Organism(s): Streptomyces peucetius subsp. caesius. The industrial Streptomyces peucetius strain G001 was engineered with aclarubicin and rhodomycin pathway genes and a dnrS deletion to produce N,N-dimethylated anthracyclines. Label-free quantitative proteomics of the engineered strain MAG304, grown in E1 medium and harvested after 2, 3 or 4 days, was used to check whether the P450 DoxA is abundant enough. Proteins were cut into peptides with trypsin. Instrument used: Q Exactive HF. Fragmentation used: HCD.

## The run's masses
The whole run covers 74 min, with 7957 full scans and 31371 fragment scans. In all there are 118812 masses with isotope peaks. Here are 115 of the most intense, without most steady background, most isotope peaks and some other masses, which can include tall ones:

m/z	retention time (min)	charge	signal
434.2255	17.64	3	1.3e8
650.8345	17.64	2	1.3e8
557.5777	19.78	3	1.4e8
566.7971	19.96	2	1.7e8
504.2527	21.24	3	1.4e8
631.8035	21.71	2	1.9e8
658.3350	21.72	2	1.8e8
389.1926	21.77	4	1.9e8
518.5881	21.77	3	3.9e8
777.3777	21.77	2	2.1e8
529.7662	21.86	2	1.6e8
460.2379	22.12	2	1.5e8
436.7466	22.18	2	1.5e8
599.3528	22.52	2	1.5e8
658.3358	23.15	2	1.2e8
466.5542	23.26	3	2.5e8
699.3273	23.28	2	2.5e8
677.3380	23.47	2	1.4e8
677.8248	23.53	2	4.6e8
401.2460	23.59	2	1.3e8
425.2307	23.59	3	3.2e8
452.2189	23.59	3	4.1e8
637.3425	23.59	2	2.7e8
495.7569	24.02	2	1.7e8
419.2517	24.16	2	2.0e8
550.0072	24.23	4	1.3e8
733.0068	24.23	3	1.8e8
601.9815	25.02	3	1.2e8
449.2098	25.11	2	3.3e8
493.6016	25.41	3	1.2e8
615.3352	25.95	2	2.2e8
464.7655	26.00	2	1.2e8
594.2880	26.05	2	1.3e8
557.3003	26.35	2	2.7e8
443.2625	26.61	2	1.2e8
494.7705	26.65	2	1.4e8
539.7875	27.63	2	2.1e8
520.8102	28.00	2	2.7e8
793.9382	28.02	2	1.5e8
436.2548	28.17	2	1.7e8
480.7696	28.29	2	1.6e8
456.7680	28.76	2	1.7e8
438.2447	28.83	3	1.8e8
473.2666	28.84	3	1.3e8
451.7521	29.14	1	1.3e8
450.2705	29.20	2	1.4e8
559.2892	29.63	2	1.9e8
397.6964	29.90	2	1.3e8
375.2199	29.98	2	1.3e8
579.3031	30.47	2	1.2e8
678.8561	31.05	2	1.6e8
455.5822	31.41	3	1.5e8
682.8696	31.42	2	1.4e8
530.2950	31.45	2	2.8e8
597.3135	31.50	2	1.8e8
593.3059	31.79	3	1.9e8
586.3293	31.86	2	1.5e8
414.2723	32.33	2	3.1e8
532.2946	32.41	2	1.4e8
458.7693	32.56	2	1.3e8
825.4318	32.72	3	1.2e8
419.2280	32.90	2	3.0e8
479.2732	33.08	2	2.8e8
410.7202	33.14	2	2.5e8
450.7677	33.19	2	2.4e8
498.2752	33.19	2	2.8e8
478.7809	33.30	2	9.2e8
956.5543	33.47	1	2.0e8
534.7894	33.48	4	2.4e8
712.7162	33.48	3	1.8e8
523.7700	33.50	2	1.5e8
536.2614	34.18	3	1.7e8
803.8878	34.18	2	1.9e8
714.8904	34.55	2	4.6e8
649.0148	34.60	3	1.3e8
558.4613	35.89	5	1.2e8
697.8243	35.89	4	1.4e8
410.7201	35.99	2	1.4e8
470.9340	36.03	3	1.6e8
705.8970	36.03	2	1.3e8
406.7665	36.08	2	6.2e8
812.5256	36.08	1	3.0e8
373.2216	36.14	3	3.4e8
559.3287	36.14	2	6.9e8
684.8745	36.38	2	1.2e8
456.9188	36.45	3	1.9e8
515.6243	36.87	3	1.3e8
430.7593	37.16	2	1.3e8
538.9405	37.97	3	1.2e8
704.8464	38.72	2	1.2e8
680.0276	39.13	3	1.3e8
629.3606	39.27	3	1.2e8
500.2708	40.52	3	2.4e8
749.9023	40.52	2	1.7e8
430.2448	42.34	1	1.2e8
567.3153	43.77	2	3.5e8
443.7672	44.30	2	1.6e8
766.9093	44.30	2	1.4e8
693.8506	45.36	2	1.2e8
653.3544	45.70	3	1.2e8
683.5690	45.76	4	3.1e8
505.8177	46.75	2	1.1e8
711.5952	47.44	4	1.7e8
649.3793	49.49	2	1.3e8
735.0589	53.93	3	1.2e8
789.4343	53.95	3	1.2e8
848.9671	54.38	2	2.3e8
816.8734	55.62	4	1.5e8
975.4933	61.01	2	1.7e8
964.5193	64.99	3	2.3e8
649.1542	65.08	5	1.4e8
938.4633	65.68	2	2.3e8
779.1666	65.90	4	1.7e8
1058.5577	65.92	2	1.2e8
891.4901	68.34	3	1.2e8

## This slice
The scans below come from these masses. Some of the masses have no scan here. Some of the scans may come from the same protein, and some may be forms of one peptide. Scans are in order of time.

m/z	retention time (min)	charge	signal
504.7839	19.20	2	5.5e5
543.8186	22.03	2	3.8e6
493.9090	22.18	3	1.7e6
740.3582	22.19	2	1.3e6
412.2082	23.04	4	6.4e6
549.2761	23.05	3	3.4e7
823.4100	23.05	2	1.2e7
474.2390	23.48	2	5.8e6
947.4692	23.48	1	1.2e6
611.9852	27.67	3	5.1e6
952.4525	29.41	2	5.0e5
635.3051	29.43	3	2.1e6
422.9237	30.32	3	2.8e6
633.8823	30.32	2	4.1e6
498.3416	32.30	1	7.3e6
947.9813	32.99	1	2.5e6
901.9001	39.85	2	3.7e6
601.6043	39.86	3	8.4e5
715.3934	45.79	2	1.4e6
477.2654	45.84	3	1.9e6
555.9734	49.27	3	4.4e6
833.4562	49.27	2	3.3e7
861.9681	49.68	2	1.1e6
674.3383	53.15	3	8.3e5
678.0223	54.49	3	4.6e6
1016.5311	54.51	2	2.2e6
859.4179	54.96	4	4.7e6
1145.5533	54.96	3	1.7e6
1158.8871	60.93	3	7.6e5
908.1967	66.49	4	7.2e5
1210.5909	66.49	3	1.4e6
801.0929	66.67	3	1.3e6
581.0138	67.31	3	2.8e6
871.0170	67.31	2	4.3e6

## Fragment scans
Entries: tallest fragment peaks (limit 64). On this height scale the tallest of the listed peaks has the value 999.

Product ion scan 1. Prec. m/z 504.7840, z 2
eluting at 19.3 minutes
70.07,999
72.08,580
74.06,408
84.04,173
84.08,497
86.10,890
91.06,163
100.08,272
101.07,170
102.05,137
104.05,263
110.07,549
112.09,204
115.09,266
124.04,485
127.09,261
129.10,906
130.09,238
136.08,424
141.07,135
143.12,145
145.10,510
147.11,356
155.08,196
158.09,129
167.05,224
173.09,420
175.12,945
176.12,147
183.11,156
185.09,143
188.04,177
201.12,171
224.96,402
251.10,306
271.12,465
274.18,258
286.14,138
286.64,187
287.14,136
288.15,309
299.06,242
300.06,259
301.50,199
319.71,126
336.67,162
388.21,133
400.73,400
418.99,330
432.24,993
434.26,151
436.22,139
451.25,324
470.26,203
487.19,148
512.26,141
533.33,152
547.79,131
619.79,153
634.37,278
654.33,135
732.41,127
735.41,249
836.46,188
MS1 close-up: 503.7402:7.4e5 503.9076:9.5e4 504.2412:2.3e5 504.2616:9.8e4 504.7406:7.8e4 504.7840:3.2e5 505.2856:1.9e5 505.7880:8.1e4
Call: ATTTTVSTVK
Chance of being right: 95%
Matched peaks: 72.08 -> imm V, 74.06 -> imm T, 84.08 -> imm K-NH3, 129.10 -> y(1)-H2O, 130.09 -> y(1)-NH3, 145.10 -> a(2), 147.11 -> y(1), 155.08 -> b(2)-H2O, 173.09 -> b(2), 434.26 -> y(4), 533.33 -> y(5), 634.37 -> y(6), 735.41 -> y(7), 836.46 -> y(8)

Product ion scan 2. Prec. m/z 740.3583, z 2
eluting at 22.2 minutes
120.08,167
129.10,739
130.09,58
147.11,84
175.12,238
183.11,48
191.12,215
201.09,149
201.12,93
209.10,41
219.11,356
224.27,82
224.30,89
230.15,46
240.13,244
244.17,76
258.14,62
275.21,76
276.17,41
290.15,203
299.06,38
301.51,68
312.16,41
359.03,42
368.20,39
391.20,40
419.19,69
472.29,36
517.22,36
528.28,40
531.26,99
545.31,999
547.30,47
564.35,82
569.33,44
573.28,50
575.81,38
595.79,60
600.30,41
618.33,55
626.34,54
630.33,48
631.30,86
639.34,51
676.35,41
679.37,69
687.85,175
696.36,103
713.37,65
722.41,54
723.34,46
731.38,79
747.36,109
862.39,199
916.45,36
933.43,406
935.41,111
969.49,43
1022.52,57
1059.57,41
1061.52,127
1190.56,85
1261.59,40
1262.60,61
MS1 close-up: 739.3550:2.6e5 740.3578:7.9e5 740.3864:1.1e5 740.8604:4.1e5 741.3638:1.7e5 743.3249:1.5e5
Call: AFAEKADSDPSSVR
Chance of being right: 99%
Matched peaks: 120.08 -> imm F, 175.12 -> y(1), 191.12 -> a(2), 201.09 -> int(AE), 219.11 -> b(2), 230.15 -> int(EK-CO), 240.13 -> int(EK-H2O), 258.14 -> int(EK), 290.15 -> b(3), 391.20 -> a(4), 419.19 -> b(4), 528.28 -> y(5)-NH3, 531.26 -> y(10)++, 545.31 -> y(5), 595.79 -> y(11)++, 618.33 -> b(6), 631.30 -> y(12)++, 747.36 -> y(7), 862.39 -> y(8), 933.43 -> y(9), 935.41 -> b(9), 1061.52 -> y(10), 1190.56 -> y(11), 1261.59 -> y(12), 1262.60 -> y(12) isotope

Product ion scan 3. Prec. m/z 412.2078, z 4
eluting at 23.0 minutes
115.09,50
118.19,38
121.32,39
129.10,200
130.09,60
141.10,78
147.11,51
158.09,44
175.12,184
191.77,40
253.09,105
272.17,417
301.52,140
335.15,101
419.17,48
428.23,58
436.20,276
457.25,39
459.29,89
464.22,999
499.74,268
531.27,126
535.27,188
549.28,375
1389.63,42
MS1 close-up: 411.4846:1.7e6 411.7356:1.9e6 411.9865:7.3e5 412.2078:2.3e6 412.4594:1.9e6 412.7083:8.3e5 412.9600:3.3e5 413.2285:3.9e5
Call: REGRPSEDAVLTC(+57.02)R
Chance of being right: 90%
Matched peaks: 158.09 -> y(1)-NH3, 175.12 -> y(1), 335.15 -> y(2), 419.17 -> y(3)-NH3, 436.20 -> y(3), 464.22 -> b(8)++, 499.74 -> b(9)++, 531.27 -> y(4)-H2O, 549.28 -> y(4)

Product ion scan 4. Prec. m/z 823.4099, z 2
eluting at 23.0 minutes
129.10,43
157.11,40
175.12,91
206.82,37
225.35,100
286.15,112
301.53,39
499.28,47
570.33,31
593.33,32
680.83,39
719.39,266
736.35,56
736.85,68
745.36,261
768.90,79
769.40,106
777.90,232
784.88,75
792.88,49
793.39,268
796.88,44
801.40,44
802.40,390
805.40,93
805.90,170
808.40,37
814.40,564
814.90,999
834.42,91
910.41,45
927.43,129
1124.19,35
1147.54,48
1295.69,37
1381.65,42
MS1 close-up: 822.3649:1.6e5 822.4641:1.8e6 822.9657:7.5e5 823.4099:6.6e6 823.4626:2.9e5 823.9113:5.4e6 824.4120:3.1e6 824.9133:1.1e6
Call: REGRPSEDAVLTC(+57.02)R
Chance of being right: 90%
Matched peaks: 157.11 -> y(1)-H2O, 175.12 -> y(1), 286.15 -> b(2), 499.28 -> b(4), 680.83 -> y(12)++, 719.39 -> y(6), 736.35 -> b(13)++, 736.85 -> y(13)-NH3++, 745.36 -> y(13)++, 814.40 -> precursor-H2O++, 814.90 -> precursor-NH3++, 834.42 -> y(7), 910.41 -> b(8)-NH3, 927.43 -> b(8), 1147.54 -> y(10)

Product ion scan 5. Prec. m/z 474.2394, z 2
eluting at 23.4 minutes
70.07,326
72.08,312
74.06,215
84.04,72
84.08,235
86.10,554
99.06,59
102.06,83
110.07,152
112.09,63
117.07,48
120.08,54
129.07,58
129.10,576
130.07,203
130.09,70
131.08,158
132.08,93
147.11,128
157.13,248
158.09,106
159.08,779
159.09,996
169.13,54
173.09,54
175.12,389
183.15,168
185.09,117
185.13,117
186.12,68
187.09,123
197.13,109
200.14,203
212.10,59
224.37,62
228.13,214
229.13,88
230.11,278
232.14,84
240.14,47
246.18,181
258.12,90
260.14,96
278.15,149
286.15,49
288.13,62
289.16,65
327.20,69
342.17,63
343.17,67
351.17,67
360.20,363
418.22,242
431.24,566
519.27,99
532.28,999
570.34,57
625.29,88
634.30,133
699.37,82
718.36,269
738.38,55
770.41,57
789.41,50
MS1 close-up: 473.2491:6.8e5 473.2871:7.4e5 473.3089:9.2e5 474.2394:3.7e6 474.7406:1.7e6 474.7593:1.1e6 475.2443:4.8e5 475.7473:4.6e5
Call: TGAWTAGAGR
Chance of being right: 99%
Matched peaks: 74.06 -> a(1), 112.09 -> imm R-NH3, 129.07 -> int(GA), 131.08 -> a(2), 158.09 -> y(1)-NH3, 159.08 -> b(2), 159.09 -> imm W, 173.09 -> int(TA), 175.12 -> y(1), 212.10 -> b(3)-H2O, 230.11 -> b(3), 232.14 -> y(2), 258.12 -> int(AW), 260.14 -> int(WT-CO), 286.15 -> y(3)-NH3, 288.13 -> int(WT), 343.17 -> y(4)-NH3, 351.17 -> y(7)-NH3++, 360.20 -> y(4), 431.24 -> y(5), 532.28 -> y(6), 718.36 -> y(7), 789.41 -> y(8)

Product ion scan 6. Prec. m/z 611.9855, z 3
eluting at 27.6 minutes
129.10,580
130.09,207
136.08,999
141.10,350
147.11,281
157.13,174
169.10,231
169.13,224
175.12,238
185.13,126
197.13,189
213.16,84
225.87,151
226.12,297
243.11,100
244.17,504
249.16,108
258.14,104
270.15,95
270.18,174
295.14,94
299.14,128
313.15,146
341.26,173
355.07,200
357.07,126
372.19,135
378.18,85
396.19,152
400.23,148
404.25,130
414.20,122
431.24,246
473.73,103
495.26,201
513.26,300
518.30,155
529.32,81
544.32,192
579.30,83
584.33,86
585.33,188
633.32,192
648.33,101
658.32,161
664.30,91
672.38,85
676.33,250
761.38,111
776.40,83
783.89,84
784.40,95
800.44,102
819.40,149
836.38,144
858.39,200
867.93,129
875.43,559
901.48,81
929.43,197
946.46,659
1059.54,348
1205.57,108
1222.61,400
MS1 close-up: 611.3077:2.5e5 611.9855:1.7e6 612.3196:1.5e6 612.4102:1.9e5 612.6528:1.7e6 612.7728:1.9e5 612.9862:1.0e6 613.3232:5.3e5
Call: no peptide assigned

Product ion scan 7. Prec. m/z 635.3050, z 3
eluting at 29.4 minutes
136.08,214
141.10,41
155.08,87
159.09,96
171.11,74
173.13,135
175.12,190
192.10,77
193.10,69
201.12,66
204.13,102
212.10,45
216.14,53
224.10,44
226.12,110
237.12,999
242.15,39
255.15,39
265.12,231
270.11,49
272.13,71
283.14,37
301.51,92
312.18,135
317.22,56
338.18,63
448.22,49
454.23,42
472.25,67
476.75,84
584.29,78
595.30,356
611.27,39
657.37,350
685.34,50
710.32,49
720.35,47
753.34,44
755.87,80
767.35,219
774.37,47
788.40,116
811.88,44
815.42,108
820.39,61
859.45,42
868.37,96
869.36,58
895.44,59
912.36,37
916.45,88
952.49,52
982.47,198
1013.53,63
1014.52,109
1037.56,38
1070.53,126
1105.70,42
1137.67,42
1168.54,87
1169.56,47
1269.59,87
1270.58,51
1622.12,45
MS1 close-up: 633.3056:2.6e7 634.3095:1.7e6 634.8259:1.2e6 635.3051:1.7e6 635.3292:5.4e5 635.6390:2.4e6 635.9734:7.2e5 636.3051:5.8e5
Call: TYEAAVTWSKGDGPEHR
Chance of being right: 99%
Matched peaks: 136.08 -> imm Y, 155.08 -> int(GP), 159.09 -> imm W, 171.11 -> int(AV), 173.13 -> int(VT-CO), 175.12 -> y(1), 201.12 -> int(VT), 216.14 -> int(SK), 237.12 -> a(2), 265.12 -> b(2), 270.11 -> int(DGP), 272.13 -> int(EAA), 312.18 -> y(2), 448.22 -> y(8)++, 595.30 -> y(5), 710.32 -> y(6), 720.35 -> y(13)++, 755.87 -> y(14)++, 767.35 -> y(7), 811.88 -> y(15)-NH3++, 820.39 -> y(15)++, 895.44 -> y(8), 982.47 -> y(9), 1168.54 -> y(10), 1269.59 -> y(11)

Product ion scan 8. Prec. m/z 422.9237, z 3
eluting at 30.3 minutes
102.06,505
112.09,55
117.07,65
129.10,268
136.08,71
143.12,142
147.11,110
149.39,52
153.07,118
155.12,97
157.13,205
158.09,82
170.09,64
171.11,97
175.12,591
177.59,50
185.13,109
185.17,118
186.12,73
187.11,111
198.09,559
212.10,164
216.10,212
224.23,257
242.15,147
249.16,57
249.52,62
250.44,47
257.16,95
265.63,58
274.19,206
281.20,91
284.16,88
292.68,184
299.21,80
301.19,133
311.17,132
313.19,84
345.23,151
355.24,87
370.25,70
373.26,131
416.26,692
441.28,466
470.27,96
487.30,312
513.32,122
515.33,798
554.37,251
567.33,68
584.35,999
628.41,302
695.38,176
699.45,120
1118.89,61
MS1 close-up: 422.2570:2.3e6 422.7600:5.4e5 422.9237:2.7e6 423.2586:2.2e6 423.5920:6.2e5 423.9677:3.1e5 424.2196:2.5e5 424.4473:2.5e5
Call: KAVAAIEPNVVR
Chance of being right: 99%
Matched peaks: 102.06 -> imm E, 112.09 -> imm R-NH3, 158.09 -> y(1)-NH3, 175.12 -> y(1), 242.15 -> int(AVA), 257.16 -> y(2)-NH3, 274.19 -> y(2), 281.20 -> b(3)-H2O, 284.16 -> y(5)-NH3++, 292.68 -> y(5)++, 299.21 -> b(3), 311.17 -> int(PNV), 313.19 -> int(NVV), 355.24 -> int(VAAI), 370.25 -> b(4), 373.26 -> y(3), 441.28 -> b(5), 470.27 -> y(4)-NH3, 487.30 -> y(4), 554.37 -> b(6), 567.33 -> y(5)-NH3, 584.35 -> y(5), 695.38 -> y(6)-H2O

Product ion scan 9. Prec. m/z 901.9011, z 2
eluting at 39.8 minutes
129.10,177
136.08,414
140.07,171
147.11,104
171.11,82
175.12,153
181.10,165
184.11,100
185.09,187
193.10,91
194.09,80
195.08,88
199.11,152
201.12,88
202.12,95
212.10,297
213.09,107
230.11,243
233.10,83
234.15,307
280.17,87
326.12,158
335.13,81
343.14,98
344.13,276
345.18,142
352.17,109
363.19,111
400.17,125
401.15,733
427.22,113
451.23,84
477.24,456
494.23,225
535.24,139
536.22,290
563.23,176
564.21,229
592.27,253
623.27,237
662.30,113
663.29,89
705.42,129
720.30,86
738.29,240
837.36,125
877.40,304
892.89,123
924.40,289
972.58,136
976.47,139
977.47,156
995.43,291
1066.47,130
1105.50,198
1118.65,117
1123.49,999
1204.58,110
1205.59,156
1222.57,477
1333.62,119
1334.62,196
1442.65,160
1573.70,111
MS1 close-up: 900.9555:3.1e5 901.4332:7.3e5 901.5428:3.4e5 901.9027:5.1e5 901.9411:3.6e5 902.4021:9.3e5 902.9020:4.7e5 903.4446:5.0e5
Call: QTMGYVGAASVDEMESK
Chance of being right: 99%
Matched peaks: 129.10 -> y(1)-H2O, 136.08 -> imm Y, 147.11 -> y(1), 202.12 -> a(2), 212.10 -> b(2)-H2O, 213.09 -> b(2)-NH3, 230.11 -> b(2), 233.10 -> int(TM), 234.15 -> y(2), 343.14 -> b(3)-H2O, 344.13 -> b(3)-NH3, 345.18 -> y(3)-H2O, 363.19 -> y(3), 400.17 -> b(4)-H2O, 401.15 -> b(4)-NH3, 494.23 -> y(4), 563.23 -> b(5)-H2O, 564.21 -> b(5)-NH3, 623.27 -> y(5), 662.30 -> b(6)-H2O, 720.30 -> b(7)-NH3, 738.29 -> y(6), 837.36 -> y(7), 892.89 -> precursor-H2O++, 924.40 -> y(8), 995.43 -> y(9), 1066.47 -> y(10), 1123.49 -> y(11), 1222.57 -> y(12), 1442.65 -> y(14), 1573.70 -> y(15)

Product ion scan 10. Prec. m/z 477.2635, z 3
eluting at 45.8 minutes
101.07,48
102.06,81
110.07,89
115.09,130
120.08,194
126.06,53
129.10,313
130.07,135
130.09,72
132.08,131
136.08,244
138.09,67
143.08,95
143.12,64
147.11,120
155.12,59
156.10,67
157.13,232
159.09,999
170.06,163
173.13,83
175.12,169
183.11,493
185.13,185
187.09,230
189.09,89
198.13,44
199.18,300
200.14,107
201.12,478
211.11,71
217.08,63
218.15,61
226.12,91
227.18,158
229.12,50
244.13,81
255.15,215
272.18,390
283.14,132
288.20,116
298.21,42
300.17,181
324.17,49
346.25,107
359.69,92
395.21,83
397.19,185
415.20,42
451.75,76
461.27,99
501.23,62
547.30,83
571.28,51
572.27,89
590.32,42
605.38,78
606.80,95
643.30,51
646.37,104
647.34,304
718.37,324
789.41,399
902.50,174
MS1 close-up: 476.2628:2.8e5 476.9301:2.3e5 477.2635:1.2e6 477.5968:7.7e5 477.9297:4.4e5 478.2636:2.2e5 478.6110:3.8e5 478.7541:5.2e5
Call: EVWLLAAGEDKAK
Chance of being right: 99%
Matched peaks: 102.06 -> a(1), 129.10 -> y(1)-H2O, 130.09 -> y(1)-NH3, 147.11 -> y(1), 159.09 -> imm W, 201.12 -> a(2), 211.11 -> b(2)-H2O, 218.15 -> y(2), 229.12 -> b(2), 298.21 -> int(LLA), 324.17 -> y(6)++, 346.25 -> y(3), 359.69 -> y(7)++, 395.21 -> y(8)++, 397.19 -> b(3)-H2O, 415.20 -> b(3), 451.75 -> y(9)++, 461.27 -> y(4), 590.32 -> y(5), 647.34 -> y(6), 718.37 -> y(7), 789.41 -> y(8), 902.50 -> y(9)

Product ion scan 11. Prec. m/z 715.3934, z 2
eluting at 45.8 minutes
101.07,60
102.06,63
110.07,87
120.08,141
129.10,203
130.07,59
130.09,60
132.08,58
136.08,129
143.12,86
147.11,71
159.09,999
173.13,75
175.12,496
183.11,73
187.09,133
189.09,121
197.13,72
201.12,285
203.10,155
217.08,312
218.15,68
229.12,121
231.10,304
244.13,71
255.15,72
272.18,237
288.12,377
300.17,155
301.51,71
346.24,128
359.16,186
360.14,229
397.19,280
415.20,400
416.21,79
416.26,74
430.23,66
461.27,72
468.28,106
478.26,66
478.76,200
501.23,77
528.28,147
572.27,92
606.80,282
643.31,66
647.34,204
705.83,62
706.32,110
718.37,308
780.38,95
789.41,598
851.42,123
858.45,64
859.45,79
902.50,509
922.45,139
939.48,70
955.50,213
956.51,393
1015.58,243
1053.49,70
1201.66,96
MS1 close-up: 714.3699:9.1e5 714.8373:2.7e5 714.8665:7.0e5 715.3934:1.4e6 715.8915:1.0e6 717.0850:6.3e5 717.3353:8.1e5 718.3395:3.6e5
The same neutral mass as scan 10, in a different charge state and at about the same time. Recurring here: scan 10's y(1), y(2), y(3), y(4), y(6), y(7), y(8) and y(9).
Call: EVWLLAAGEDKAK
Chance of being right: 99%
Matched peaks: 102.06 -> a(1), 129.10 -> y(1)-H2O, 130.09 -> y(1)-NH3, 147.11 -> y(1), 159.09 -> imm W, 201.12 -> a(2), 218.15 -> y(2), 229.12 -> b(2), 244.13 -> int(DK), 272.18 -> int(WL-CO), 300.17 -> int(WL), 346.24 -> y(3), 397.19 -> b(3)-H2O, 415.20 -> b(3), 461.27 -> y(4), 528.28 -> b(4), 647.34 -> y(6), 718.37 -> y(7), 789.41 -> y(8), 902.50 -> y(9), 1015.58 -> y(10), 1201.66 -> y(11)

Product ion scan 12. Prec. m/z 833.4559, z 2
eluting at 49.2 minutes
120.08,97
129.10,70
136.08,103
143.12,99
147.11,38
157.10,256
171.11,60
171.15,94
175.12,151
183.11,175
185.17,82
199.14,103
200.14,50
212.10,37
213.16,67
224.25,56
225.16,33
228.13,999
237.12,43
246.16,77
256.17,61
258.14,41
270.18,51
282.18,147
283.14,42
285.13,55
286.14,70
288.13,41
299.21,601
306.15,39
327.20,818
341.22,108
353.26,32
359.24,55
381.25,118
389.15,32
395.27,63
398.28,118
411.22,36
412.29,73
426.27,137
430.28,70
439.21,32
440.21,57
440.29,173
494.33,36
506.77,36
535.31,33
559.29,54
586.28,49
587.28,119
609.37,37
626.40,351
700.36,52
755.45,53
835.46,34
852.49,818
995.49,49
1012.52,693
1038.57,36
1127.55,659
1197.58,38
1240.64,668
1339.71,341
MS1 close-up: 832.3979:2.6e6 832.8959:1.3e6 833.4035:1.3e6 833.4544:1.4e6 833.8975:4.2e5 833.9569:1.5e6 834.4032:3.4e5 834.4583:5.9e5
Call: VGAVVLDC(+57.02)PEPVALAR
Chance of being right: 99%
Matched peaks: 129.10 -> a(2), 143.12 -> int(AV-CO), 157.10 -> b(2), 171.11 -> int(AV), 171.15 -> int(VV-CO), 175.12 -> y(1), 185.17 -> int(VL-CO), 199.14 -> int(VV), 200.14 -> a(3), 213.16 -> int(VL), 228.13 -> b(3), 246.16 -> y(2), 256.17 -> int(ALA), 270.18 -> int(AVV), 299.21 -> a(4), 327.20 -> b(4), 359.24 -> y(3), 381.25 -> int(PVAL), 389.15 -> int(LDC(+57.02)), 398.28 -> a(5), 426.27 -> b(5), 430.28 -> y(4), 506.77 -> y(9)++, 609.37 -> y(6)-NH3, 626.40 -> y(6), 755.45 -> y(7), 852.49 -> y(8), 995.49 -> y(9)-NH3, 1012.52 -> y(9), 1127.55 -> y(10), 1240.64 -> y(11), 1339.71 -> y(12)

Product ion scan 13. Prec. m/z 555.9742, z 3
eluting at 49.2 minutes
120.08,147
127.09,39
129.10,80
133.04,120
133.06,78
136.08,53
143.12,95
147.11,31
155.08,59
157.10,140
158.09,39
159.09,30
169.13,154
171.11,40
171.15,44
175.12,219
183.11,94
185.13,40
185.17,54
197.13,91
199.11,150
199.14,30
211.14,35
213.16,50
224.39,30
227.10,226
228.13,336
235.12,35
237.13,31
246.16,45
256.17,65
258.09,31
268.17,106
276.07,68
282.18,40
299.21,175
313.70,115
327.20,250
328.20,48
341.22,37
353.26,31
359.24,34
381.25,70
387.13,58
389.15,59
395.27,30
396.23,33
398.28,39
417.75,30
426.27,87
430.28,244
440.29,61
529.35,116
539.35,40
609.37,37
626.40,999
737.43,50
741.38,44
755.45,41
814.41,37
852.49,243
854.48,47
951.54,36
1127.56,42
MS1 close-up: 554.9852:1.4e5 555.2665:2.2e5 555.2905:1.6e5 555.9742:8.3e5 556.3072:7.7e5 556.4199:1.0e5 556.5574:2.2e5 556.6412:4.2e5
The same neutral mass as scan 12, at another charge and at about the same time. The peaks in common include scan 12's y(1), y(2), y(3), y(4), y(6), y(7), y(8) and y(10).
Call: VGAVVLDC(+57.02)PEPVALAR
Chance of being right: 99%
Matched peaks: 129.10 -> a(2), 133.04 -> imm C(cam), 143.12 -> int(AV-CO), 157.10 -> b(2), 158.09 -> y(1)-NH3, 169.13 -> int(PV-CO), 171.11 -> int(AV), 171.15 -> int(VV-CO), 175.12 -> y(1), 185.13 -> int(AL), 185.17 -> int(VL-CO), 197.13 -> int(PV), 199.11 -> int(PE-CO), 199.14 -> int(VV), 213.16 -> int(VL), 227.10 -> int(PE), 228.13 -> b(3), 246.16 -> y(2), 256.17 -> int(ALA), 258.09 -> int(C(+57.02)P), 268.17 -> int(PVA), 276.07 -> int(DC(+57.02)), 299.21 -> a(4), 313.70 -> y(6)++, 327.20 -> b(4), 359.24 -> y(3), 381.25 -> int(PVAL), 387.13 -> int(C(+57.02)PE), 389.15 -> int(LDC(+57.02)), 398.28 -> a(5), 417.75 -> y(8)-H2O++, 426.27 -> b(5), 430.28 -> y(4), 529.35 -> y(5), 539.35 -> b(6), 609.37 -> y(6)-NH3, 626.40 -> y(6), 737.43 -> y(7)-H2O, 755.45 -> y(7), 814.41 -> b(8), 852.49 -> y(8), 1127.56 -> y(10)

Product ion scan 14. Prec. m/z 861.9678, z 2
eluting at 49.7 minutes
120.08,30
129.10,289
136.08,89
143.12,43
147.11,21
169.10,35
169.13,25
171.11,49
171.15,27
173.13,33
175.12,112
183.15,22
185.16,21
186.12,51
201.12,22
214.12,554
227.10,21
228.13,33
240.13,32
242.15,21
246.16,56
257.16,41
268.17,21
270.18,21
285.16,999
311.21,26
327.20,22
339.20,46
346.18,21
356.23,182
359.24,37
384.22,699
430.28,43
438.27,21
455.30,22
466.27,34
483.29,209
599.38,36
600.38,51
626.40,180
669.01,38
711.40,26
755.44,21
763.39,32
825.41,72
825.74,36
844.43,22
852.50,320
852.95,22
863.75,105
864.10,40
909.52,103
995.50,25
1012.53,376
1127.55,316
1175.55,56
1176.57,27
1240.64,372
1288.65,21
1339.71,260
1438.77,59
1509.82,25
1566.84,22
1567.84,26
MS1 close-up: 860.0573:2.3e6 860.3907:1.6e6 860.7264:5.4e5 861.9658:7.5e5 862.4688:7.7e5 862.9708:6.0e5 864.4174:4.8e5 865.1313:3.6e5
Against scan 13, this peptide measures about 57.02 Da heavier. Recurring here: that scan's y(1), y(2), y(3), y(4), y(6), y(7), y(8) and y(10). Shifted by that mass: scan 13's b(2) to 214.12, b(3) to 285.16, b(4) to 384.22, b(5) to 483.29.
Call: (+57.02)-VGAVVLDC(+57.02)PEPVALAR
Chance of being right: 90%
Matched peaks: 129.10 -> a(1), 143.12 -> int(AV-CO), 171.11 -> int(AV), 175.12 -> y(1), 186.12 -> a(2), 214.12 -> b(2), 227.10 -> int(PE), 228.13 -> int(GAV), 246.16 -> y(2), 257.16 -> a(3), 268.17 -> int(PVA), 270.18 -> int(AVV), 285.16 -> b(3), 327.20 -> int(GAVV), 356.23 -> a(4), 359.24 -> y(3), 384.22 -> b(4), 430.28 -> y(4), 455.30 -> a(5), 483.29 -> b(5), 626.40 -> y(6), 711.40 -> b(7), 755.44 -> y(7), 852.50 -> y(8), 995.50 -> y(9)-NH3, 1012.53 -> y(9), 1127.55 -> y(10), 1176.57 -> b(11)-H2O, 1240.64 -> y(11), 1339.71 -> y(12), 1438.77 -> y(13), 1509.82 -> y(14), 1566.84 -> y(15), 1567.84 -> y(15) isotope

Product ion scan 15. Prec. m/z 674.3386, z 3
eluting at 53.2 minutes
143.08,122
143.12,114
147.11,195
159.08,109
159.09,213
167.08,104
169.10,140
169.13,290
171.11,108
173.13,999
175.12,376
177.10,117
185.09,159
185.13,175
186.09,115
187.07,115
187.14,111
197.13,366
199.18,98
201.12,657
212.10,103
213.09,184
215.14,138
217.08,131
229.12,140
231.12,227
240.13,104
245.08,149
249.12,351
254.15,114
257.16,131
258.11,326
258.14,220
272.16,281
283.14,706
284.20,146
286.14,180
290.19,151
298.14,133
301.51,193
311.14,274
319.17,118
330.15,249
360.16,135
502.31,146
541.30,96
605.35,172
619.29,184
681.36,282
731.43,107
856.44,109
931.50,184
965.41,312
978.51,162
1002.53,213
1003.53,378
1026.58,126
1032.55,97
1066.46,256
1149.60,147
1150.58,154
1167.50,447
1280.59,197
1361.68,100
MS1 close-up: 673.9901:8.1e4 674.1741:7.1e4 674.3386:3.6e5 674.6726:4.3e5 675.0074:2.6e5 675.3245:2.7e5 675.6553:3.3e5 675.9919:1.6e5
Call: SLAADLGLLTTGSSDYHGSR
Chance of being right: 90%
Matched peaks: 173.13 -> a(2), 175.12 -> y(1), 201.12 -> b(2), 254.15 -> b(3)-H2O, 258.11 -> int(AAD), 272.16 -> b(3), 284.20 -> int(LGL), 286.14 -> int(DLG), 319.17 -> y(3), 619.29 -> y(5), 965.41 -> y(9), 1066.46 -> y(10), 1167.50 -> y(11), 1280.59 -> y(12)

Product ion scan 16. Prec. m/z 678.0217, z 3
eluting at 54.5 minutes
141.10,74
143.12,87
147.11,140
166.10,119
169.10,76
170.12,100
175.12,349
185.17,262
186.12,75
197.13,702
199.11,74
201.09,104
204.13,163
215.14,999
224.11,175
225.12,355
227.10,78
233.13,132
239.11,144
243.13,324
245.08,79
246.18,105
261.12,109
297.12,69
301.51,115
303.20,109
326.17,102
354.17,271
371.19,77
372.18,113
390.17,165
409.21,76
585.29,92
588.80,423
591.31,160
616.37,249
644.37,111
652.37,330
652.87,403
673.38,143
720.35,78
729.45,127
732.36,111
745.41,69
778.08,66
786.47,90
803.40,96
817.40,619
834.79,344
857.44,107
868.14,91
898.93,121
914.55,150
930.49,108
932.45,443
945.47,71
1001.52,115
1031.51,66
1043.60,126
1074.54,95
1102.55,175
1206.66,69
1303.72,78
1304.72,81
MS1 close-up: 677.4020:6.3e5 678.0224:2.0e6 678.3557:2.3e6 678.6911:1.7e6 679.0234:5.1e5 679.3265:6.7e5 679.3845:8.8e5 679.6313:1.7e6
Call: RGEELFAEVALPETVTDR
Chance of being right: 99%
Matched peaks: 175.12 -> y(1), 371.19 -> int(AEVA), 409.21 -> y(7)++, 585.29 -> b(5), 591.31 -> y(5), 720.35 -> y(6), 732.36 -> b(6), 803.40 -> b(7), 817.40 -> y(7), 930.49 -> y(8), 932.45 -> b(8), 1001.52 -> y(9), 1031.51 -> b(9), 1102.55 -> b(10)

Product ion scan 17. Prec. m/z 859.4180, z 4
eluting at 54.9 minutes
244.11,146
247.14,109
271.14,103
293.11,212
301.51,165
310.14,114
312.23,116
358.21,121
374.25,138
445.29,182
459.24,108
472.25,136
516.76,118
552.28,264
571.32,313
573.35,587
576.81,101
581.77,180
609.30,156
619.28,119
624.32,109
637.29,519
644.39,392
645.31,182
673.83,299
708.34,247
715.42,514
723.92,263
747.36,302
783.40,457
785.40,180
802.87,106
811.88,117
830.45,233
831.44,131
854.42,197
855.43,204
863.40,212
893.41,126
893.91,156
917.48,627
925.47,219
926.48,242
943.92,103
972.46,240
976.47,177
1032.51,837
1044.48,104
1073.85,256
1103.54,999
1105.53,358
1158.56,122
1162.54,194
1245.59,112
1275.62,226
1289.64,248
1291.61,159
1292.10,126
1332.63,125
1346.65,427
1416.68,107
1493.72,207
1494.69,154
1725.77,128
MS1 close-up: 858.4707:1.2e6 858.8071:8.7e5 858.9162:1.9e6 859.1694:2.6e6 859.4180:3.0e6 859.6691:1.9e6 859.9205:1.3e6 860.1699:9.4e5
Call: TLPTETAHPELEGLGTYEFGWADSDAAGAAAKR with an M+2 precursor
Chance of being right: 99%
Matched peaks: 244.11 -> int(GW), 271.14 -> int(AAGA), 293.11 -> int(YE), 358.21 -> y(8)++, 374.25 -> y(3), 445.29 -> y(4), 459.24 -> y(10)++, 516.76 -> y(11)++, 552.28 -> y(12)++, 573.35 -> y(6), 637.29 -> int(PTETAH), 644.39 -> y(7), 645.31 -> y(13)++, 673.83 -> y(14)++, 715.42 -> y(8), 747.36 -> y(15)++, 802.87 -> y(16)-H2O++, 811.88 -> y(16)++, 830.45 -> y(9), 854.42 -> precursor-H2O++++, 893.41 -> y(17)++, 893.91 -> y(17)++ isotope, 917.48 -> y(10), 943.92 -> y(18)++, 972.46 -> y(19)++, 1032.51 -> y(11), 1103.54 -> y(12), 1289.64 -> y(13), 1291.61 -> y(25)++, 1346.65 -> y(14), 1493.72 -> y(15), 1494.69 -> b(29)++

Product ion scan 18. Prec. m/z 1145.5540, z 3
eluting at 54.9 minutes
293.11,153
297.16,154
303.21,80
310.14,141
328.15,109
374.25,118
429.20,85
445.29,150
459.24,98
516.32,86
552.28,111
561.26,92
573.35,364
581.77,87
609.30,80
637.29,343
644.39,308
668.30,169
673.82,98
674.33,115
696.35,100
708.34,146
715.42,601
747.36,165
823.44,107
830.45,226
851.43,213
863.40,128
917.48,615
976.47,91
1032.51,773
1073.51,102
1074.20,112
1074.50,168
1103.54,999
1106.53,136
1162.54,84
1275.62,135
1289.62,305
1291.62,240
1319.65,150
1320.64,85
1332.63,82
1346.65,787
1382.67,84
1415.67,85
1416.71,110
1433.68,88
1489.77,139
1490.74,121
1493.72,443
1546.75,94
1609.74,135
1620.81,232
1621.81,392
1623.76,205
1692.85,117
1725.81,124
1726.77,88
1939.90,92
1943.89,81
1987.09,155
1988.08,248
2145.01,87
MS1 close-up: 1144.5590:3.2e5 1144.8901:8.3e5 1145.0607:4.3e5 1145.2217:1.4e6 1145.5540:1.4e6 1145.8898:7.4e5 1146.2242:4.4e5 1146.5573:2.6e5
Call: TLPTETAHPELEGLGTYEFGWADSDAAGAAAKR with an M+2 precursor
Chance of being right: 99%
Matched peaks: 293.11 -> int(YE), 303.21 -> y(2), 310.14 -> int(PTE-H2O), 328.15 -> int(PTE), 374.25 -> y(3), 429.20 -> int(PTET), 445.29 -> y(4), 459.24 -> y(10)++, 516.32 -> y(5), 552.28 -> y(12)++, 573.35 -> y(6), 637.29 -> int(PTETAH), 644.39 -> y(7), 673.82 -> y(14)++, 674.33 -> y(14)++ isotope, 696.35 -> b(7)-H2O, 715.42 -> y(8), 747.36 -> y(15)++, 823.44 -> a(8), 830.45 -> y(9), 851.43 -> b(8), 917.48 -> y(10), 1032.51 -> y(11), 1073.51 -> y(31)+++, 1103.54 -> y(12), 1289.62 -> y(13), 1291.62 -> y(25)++, 1319.65 -> b(12), 1346.65 -> y(14), 1489.77 -> b(14), 1493.72 -> y(15), 1609.74 -> y(31)++, 1943.89 -> y(19)

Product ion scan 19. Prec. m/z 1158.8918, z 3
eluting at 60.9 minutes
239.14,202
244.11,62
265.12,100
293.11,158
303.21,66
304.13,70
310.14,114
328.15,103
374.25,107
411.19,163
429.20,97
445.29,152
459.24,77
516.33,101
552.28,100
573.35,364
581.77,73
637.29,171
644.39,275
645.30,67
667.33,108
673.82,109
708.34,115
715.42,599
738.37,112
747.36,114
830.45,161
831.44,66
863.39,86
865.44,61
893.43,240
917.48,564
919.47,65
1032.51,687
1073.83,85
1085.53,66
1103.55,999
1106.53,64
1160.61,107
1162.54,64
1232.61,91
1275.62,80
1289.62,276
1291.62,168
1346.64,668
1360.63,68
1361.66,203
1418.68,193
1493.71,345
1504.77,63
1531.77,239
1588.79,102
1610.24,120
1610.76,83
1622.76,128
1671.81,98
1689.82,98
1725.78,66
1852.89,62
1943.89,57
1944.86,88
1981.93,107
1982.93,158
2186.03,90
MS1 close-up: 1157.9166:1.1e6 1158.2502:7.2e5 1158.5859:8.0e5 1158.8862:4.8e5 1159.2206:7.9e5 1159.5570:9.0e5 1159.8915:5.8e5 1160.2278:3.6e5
Call: (+42.01)-TLPTETAHPELEGLGTYEFGWADSDAAGAAAKR
Chance of being right: 99%
Matched peaks: 239.14 -> b(2)-H2O, 244.11 -> int(GW), 265.12 -> int(TY), 293.11 -> int(YE), 303.21 -> y(2), 310.14 -> int(PTE-H2O), 328.15 -> int(PTE), 374.25 -> y(3), 429.20 -> int(PTET), 445.29 -> y(4), 459.24 -> y(10)++, 516.33 -> y(5), 552.28 -> y(12)++, 573.35 -> y(6), 637.29 -> int(PTETAH), 644.39 -> y(7), 667.33 -> b(6)-H2O, 673.82 -> y(14)++, 715.42 -> y(8), 738.37 -> b(7)-H2O, 747.36 -> y(15)++, 830.45 -> y(9), 865.44 -> a(8), 893.43 -> b(8), 917.48 -> y(10), 1032.51 -> y(11), 1085.53 -> y(12)-H2O, 1103.55 -> y(12), 1232.61 -> b(11), 1289.62 -> y(13), 1291.62 -> y(25)++, 1346.64 -> y(14), 1361.66 -> b(12), 1418.68 -> b(13), 1493.71 -> y(15), 1531.77 -> b(14), 1588.79 -> b(15), 1622.76 -> y(16), 1671.81 -> b(16)-H2O, 1689.82 -> b(16), 1852.89 -> b(17), 1943.89 -> y(19), 1981.93 -> b(18), 1982.93 -> b(18) isotope, 2186.03 -> b(20)

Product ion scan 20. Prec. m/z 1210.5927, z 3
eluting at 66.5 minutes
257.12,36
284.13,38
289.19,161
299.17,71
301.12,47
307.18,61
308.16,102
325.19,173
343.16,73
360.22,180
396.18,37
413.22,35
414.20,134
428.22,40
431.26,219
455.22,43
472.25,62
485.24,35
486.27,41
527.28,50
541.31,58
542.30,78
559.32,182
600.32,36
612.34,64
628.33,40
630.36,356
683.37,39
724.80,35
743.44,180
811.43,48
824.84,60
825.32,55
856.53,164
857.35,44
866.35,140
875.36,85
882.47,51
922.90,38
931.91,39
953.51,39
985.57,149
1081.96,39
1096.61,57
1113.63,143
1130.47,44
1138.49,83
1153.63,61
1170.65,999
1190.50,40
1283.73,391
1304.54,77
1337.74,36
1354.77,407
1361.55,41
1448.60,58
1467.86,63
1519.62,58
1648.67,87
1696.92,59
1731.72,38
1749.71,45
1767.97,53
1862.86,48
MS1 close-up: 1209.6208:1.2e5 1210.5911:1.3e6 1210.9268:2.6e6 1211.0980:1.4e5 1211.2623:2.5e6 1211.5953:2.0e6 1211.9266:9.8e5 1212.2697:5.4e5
Call: NPLFQSHM(+15.99)W(+31.99)DGSAETLADNLAIGQELLAQAAAAK
Chance of being right: 85%
Matched peaks: 289.19 -> y(3), 299.17 -> int(NLA), 301.12 -> int(ADN), 307.18 -> b(3)-H2O, 308.16 -> b(3)-NH3, 325.19 -> b(3), 343.16 -> int(DNL), 360.22 -> y(4), 414.20 -> int(LADN), 428.22 -> int(IGQE), 431.26 -> y(5), 455.22 -> b(4)-NH3, 472.25 -> b(4), 486.27 -> int(PLFQ), 542.30 -> y(6)-NH3, 559.32 -> y(6), 600.32 -> b(5), 630.36 -> y(7), 724.80 -> b(12)++, 743.44 -> y(8), 824.84 -> b(14)++, 856.53 -> y(9), 866.35 -> b(15)-H2O++, 875.36 -> b(15)++, 922.90 -> b(16)-H2O++, 931.91 -> b(16)++, 985.57 -> y(10), 1081.96 -> b(19)++, 1096.61 -> y(11)-NH3, 1113.63 -> y(11), 1138.49 -> b(20)++, 1153.63 -> y(12)-NH3, 1170.65 -> y(12), 1283.73 -> y(13), 1304.54 -> b(10), 1337.74 -> y(14)-NH3, 1354.77 -> y(14), 1361.55 -> b(11), 1448.60 -> b(12), 1467.86 -> y(15), 1519.62 -> b(13), 1648.67 -> b(14), 1696.92 -> y(17), 1731.72 -> b(15)-H2O, 1749.71 -> b(15), 1767.97 -> y(18)

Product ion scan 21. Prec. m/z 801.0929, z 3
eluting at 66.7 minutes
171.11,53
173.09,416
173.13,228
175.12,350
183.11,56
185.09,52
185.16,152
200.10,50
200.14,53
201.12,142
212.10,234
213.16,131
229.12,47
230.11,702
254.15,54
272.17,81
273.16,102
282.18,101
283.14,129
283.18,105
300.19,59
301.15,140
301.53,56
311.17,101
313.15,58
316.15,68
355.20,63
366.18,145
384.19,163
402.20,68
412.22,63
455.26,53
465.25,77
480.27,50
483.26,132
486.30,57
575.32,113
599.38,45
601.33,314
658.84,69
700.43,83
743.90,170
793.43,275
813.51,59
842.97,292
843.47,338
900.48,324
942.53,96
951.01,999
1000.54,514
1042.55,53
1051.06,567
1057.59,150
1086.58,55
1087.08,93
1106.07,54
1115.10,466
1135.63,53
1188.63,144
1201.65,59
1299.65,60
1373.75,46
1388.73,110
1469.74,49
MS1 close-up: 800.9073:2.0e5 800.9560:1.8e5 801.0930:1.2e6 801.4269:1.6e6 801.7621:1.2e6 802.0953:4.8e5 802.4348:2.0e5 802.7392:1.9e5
Call: TAGATVTDVVAVDLERVESAIER
Chance of being right: 99%
Matched peaks: 171.11 -> int(VA), 173.09 -> b(2), 173.13 -> int(TV-CO), 175.12 -> y(1), 183.11 -> int(TV-H2O), 200.10 -> int(AGA), 201.12 -> int(TV), 212.10 -> b(3)-H2O, 229.12 -> int(DL), 230.11 -> b(3), 273.16 -> a(4), 283.14 -> b(4)-H2O, 301.15 -> b(4), 316.15 -> int(VTD), 384.19 -> b(5)-H2O, 402.20 -> b(5), 480.27 -> y(8)++, 483.26 -> b(6)-H2O, 575.32 -> y(5), 601.33 -> y(10)++, 658.84 -> y(11)++, 743.90 -> y(13)++, 793.43 -> y(14)++, 842.97 -> y(15)++, 843.47 -> y(15)++ isotope, 900.48 -> y(16)++, 951.01 -> y(17)++, 1000.54 -> y(18)++, 1042.55 -> y(19)-NH3++, 1051.06 -> y(19)++, 1086.58 -> y(20)++, 1087.08 -> y(20)++ isotope, 1115.10 -> y(21)++, 1201.65 -> y(10), 1299.65 -> y(11)-NH3

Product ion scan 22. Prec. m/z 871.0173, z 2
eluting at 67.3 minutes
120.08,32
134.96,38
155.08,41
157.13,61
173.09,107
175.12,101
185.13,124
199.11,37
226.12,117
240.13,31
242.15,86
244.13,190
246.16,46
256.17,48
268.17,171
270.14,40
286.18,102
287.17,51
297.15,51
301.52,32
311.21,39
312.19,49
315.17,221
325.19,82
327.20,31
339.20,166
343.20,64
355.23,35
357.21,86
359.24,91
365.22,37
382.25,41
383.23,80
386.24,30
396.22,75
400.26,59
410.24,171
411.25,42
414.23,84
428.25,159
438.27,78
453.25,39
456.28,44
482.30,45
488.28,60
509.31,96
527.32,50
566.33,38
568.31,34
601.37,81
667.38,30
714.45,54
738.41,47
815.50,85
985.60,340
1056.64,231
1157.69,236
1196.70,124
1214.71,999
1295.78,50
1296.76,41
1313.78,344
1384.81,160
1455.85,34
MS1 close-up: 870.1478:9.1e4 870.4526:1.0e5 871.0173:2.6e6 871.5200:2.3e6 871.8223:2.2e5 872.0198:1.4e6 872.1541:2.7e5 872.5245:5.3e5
Call: LATAAVGTALGTIIELAR
Chance of being right: 99%
Matched peaks: 155.08 -> int(AT-H2O), 157.13 -> a(2), 173.09 -> int(AT), 175.12 -> y(1), 185.13 -> b(2), 226.12 -> int(ATA-H2O), 242.15 -> int(AAV), 244.13 -> int(ATA), 246.16 -> y(2), 268.17 -> b(3)-H2O, 286.18 -> b(3), 315.17 -> int(ATAA), 339.20 -> b(4)-H2O, 343.20 -> int(TAAV), 357.21 -> b(4), 359.24 -> y(3), 410.24 -> b(5)-H2O, 428.25 -> b(5), 488.28 -> y(4), 509.31 -> b(6)-H2O, 527.32 -> b(6), 566.33 -> b(7)-H2O, 601.37 -> y(5), 667.38 -> b(8)-H2O, 714.45 -> y(6), 738.41 -> b(9)-H2O, 815.50 -> y(7), 985.60 -> y(9), 1056.64 -> y(10), 1157.69 -> y(11), 1196.70 -> y(12)-H2O, 1214.71 -> y(12), 1295.78 -> y(13)-H2O, 1296.76 -> y(13)-NH3, 1313.78 -> y(13), 1384.81 -> y(14), 1455.85 -> y(15)

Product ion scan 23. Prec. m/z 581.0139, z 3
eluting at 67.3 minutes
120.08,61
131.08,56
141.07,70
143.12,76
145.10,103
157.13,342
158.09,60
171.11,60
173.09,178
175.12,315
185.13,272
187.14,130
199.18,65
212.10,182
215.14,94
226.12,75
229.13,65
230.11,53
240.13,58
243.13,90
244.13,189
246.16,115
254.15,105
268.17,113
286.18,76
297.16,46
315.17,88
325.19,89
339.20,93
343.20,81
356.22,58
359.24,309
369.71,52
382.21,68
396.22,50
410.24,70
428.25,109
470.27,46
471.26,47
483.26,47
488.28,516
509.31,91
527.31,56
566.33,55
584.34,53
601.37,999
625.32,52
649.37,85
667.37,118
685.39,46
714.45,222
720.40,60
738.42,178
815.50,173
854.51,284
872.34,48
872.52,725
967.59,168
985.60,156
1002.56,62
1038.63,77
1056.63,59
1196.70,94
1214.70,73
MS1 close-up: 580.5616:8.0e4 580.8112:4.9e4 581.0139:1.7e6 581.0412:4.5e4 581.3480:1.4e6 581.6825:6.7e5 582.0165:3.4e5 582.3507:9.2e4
The same neutral mass as scan 22, at another charge and at about the same time. Shared peaks include scan 22's y(2), y(3), y(4), y(5), y(6), y(7), y(9) and y(10).
Call: LATAAVGTALGTIIELAR
Chance of being right: 99%
Matched peaks: 143.12 -> int(AV-CO), 145.10 -> int(AT-CO), 157.13 -> a(2), 158.09 -> y(1)-NH3, 171.11 -> int(AV), 173.09 -> int(AT), 175.12 -> y(1), 185.13 -> b(2), 187.14 -> int(TI-CO), 212.10 -> int(GTA-H2O), 215.14 -> int(TI), 226.12 -> int(ATA-H2O), 229.13 -> y(2)-NH3, 230.11 -> int(GTA), 243.13 -> int(IE), 244.13 -> int(ATA), 246.16 -> y(2), 268.17 -> b(3)-H2O, 286.18 -> b(3), 315.17 -> int(ATAA), 339.20 -> b(4)-H2O, 343.20 -> int(TAAV), 356.22 -> int(IIE), 359.24 -> y(3), 410.24 -> b(5)-H2O, 428.25 -> b(5), 470.27 -> y(4)-H2O, 488.28 -> y(4), 509.31 -> b(6)-H2O, 527.31 -> b(6), 566.33 -> b(7)-H2O, 584.34 -> b(7), 601.37 -> y(5), 667.37 -> b(8)-H2O, 685.39 -> b(8), 714.45 -> y(6), 738.42 -> b(9)-H2O, 815.50 -> y(7), 854.51 -> y(8)-H2O, 872.52 -> y(8), 967.59 -> y(9)-H2O, 985.60 -> y(9), 1038.63 -> y(10)-H2O, 1056.63 -> y(10), 1196.70 -> y(12)-H2O

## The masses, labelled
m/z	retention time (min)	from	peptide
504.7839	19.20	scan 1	ATTTTVSTVK
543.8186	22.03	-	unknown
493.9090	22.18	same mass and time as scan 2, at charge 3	AFAEKADSDPSSVR
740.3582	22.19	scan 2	AFAEKADSDPSSVR
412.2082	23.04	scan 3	REGRPSEDAVLTC(+57.02)R
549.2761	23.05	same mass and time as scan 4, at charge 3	REGRPSEDAVLTC(+57.02)R
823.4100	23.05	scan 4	REGRPSEDAVLTC(+57.02)R
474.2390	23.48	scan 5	TGAWTAGAGR
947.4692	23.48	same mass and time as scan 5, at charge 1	TGAWTAGAGR
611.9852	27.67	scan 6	unknown
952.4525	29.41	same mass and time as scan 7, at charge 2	TYEAAVTWSKGDGPEHR
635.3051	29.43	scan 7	TYEAAVTWSKGDGPEHR
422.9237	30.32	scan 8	KAVAAIEPNVVR
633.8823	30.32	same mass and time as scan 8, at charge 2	KAVAAIEPNVVR
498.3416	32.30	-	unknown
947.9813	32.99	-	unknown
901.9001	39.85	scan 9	QTMGYVGAASVDEMESK
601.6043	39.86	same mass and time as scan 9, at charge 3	QTMGYVGAASVDEMESK
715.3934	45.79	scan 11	EVWLLAAGEDKAK
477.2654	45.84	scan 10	EVWLLAAGEDKAK
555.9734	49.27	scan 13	VGAVVLDC(+57.02)PEPVALAR
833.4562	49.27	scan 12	VGAVVLDC(+57.02)PEPVALAR
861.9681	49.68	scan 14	(+57.02)-VGAVVLDC(+57.02)PEPVALAR
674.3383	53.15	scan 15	SLAADLGLLTTGSSDYHGSR
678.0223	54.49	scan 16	RGEELFAEVALPETVTDR
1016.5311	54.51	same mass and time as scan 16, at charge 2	RGEELFAEVALPETVTDR
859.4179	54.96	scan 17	TLPTETAHPELEGLGTYEFGWADSDAAGAAAKR with an M+2 precursor
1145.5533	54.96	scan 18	TLPTETAHPELEGLGTYEFGWADSDAAGAAAKR with an M+2 precursor
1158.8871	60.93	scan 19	(+42.01)-TLPTETAHPELEGLGTYEFGWADSDAAGAAAKR
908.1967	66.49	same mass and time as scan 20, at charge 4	NPLFQSHM(+15.99)W(+31.99)DGSAETLADNLAIGQELLAQAAAAK
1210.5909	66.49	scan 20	NPLFQSHM(+15.99)W(+31.99)DGSAETLADNLAIGQELLAQAAAAK
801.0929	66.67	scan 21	TAGATVTDVVAVDLERVESAIER
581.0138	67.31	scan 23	LATAAVGTALGTIIELAR
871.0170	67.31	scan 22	LATAAVGTALGTIIELAR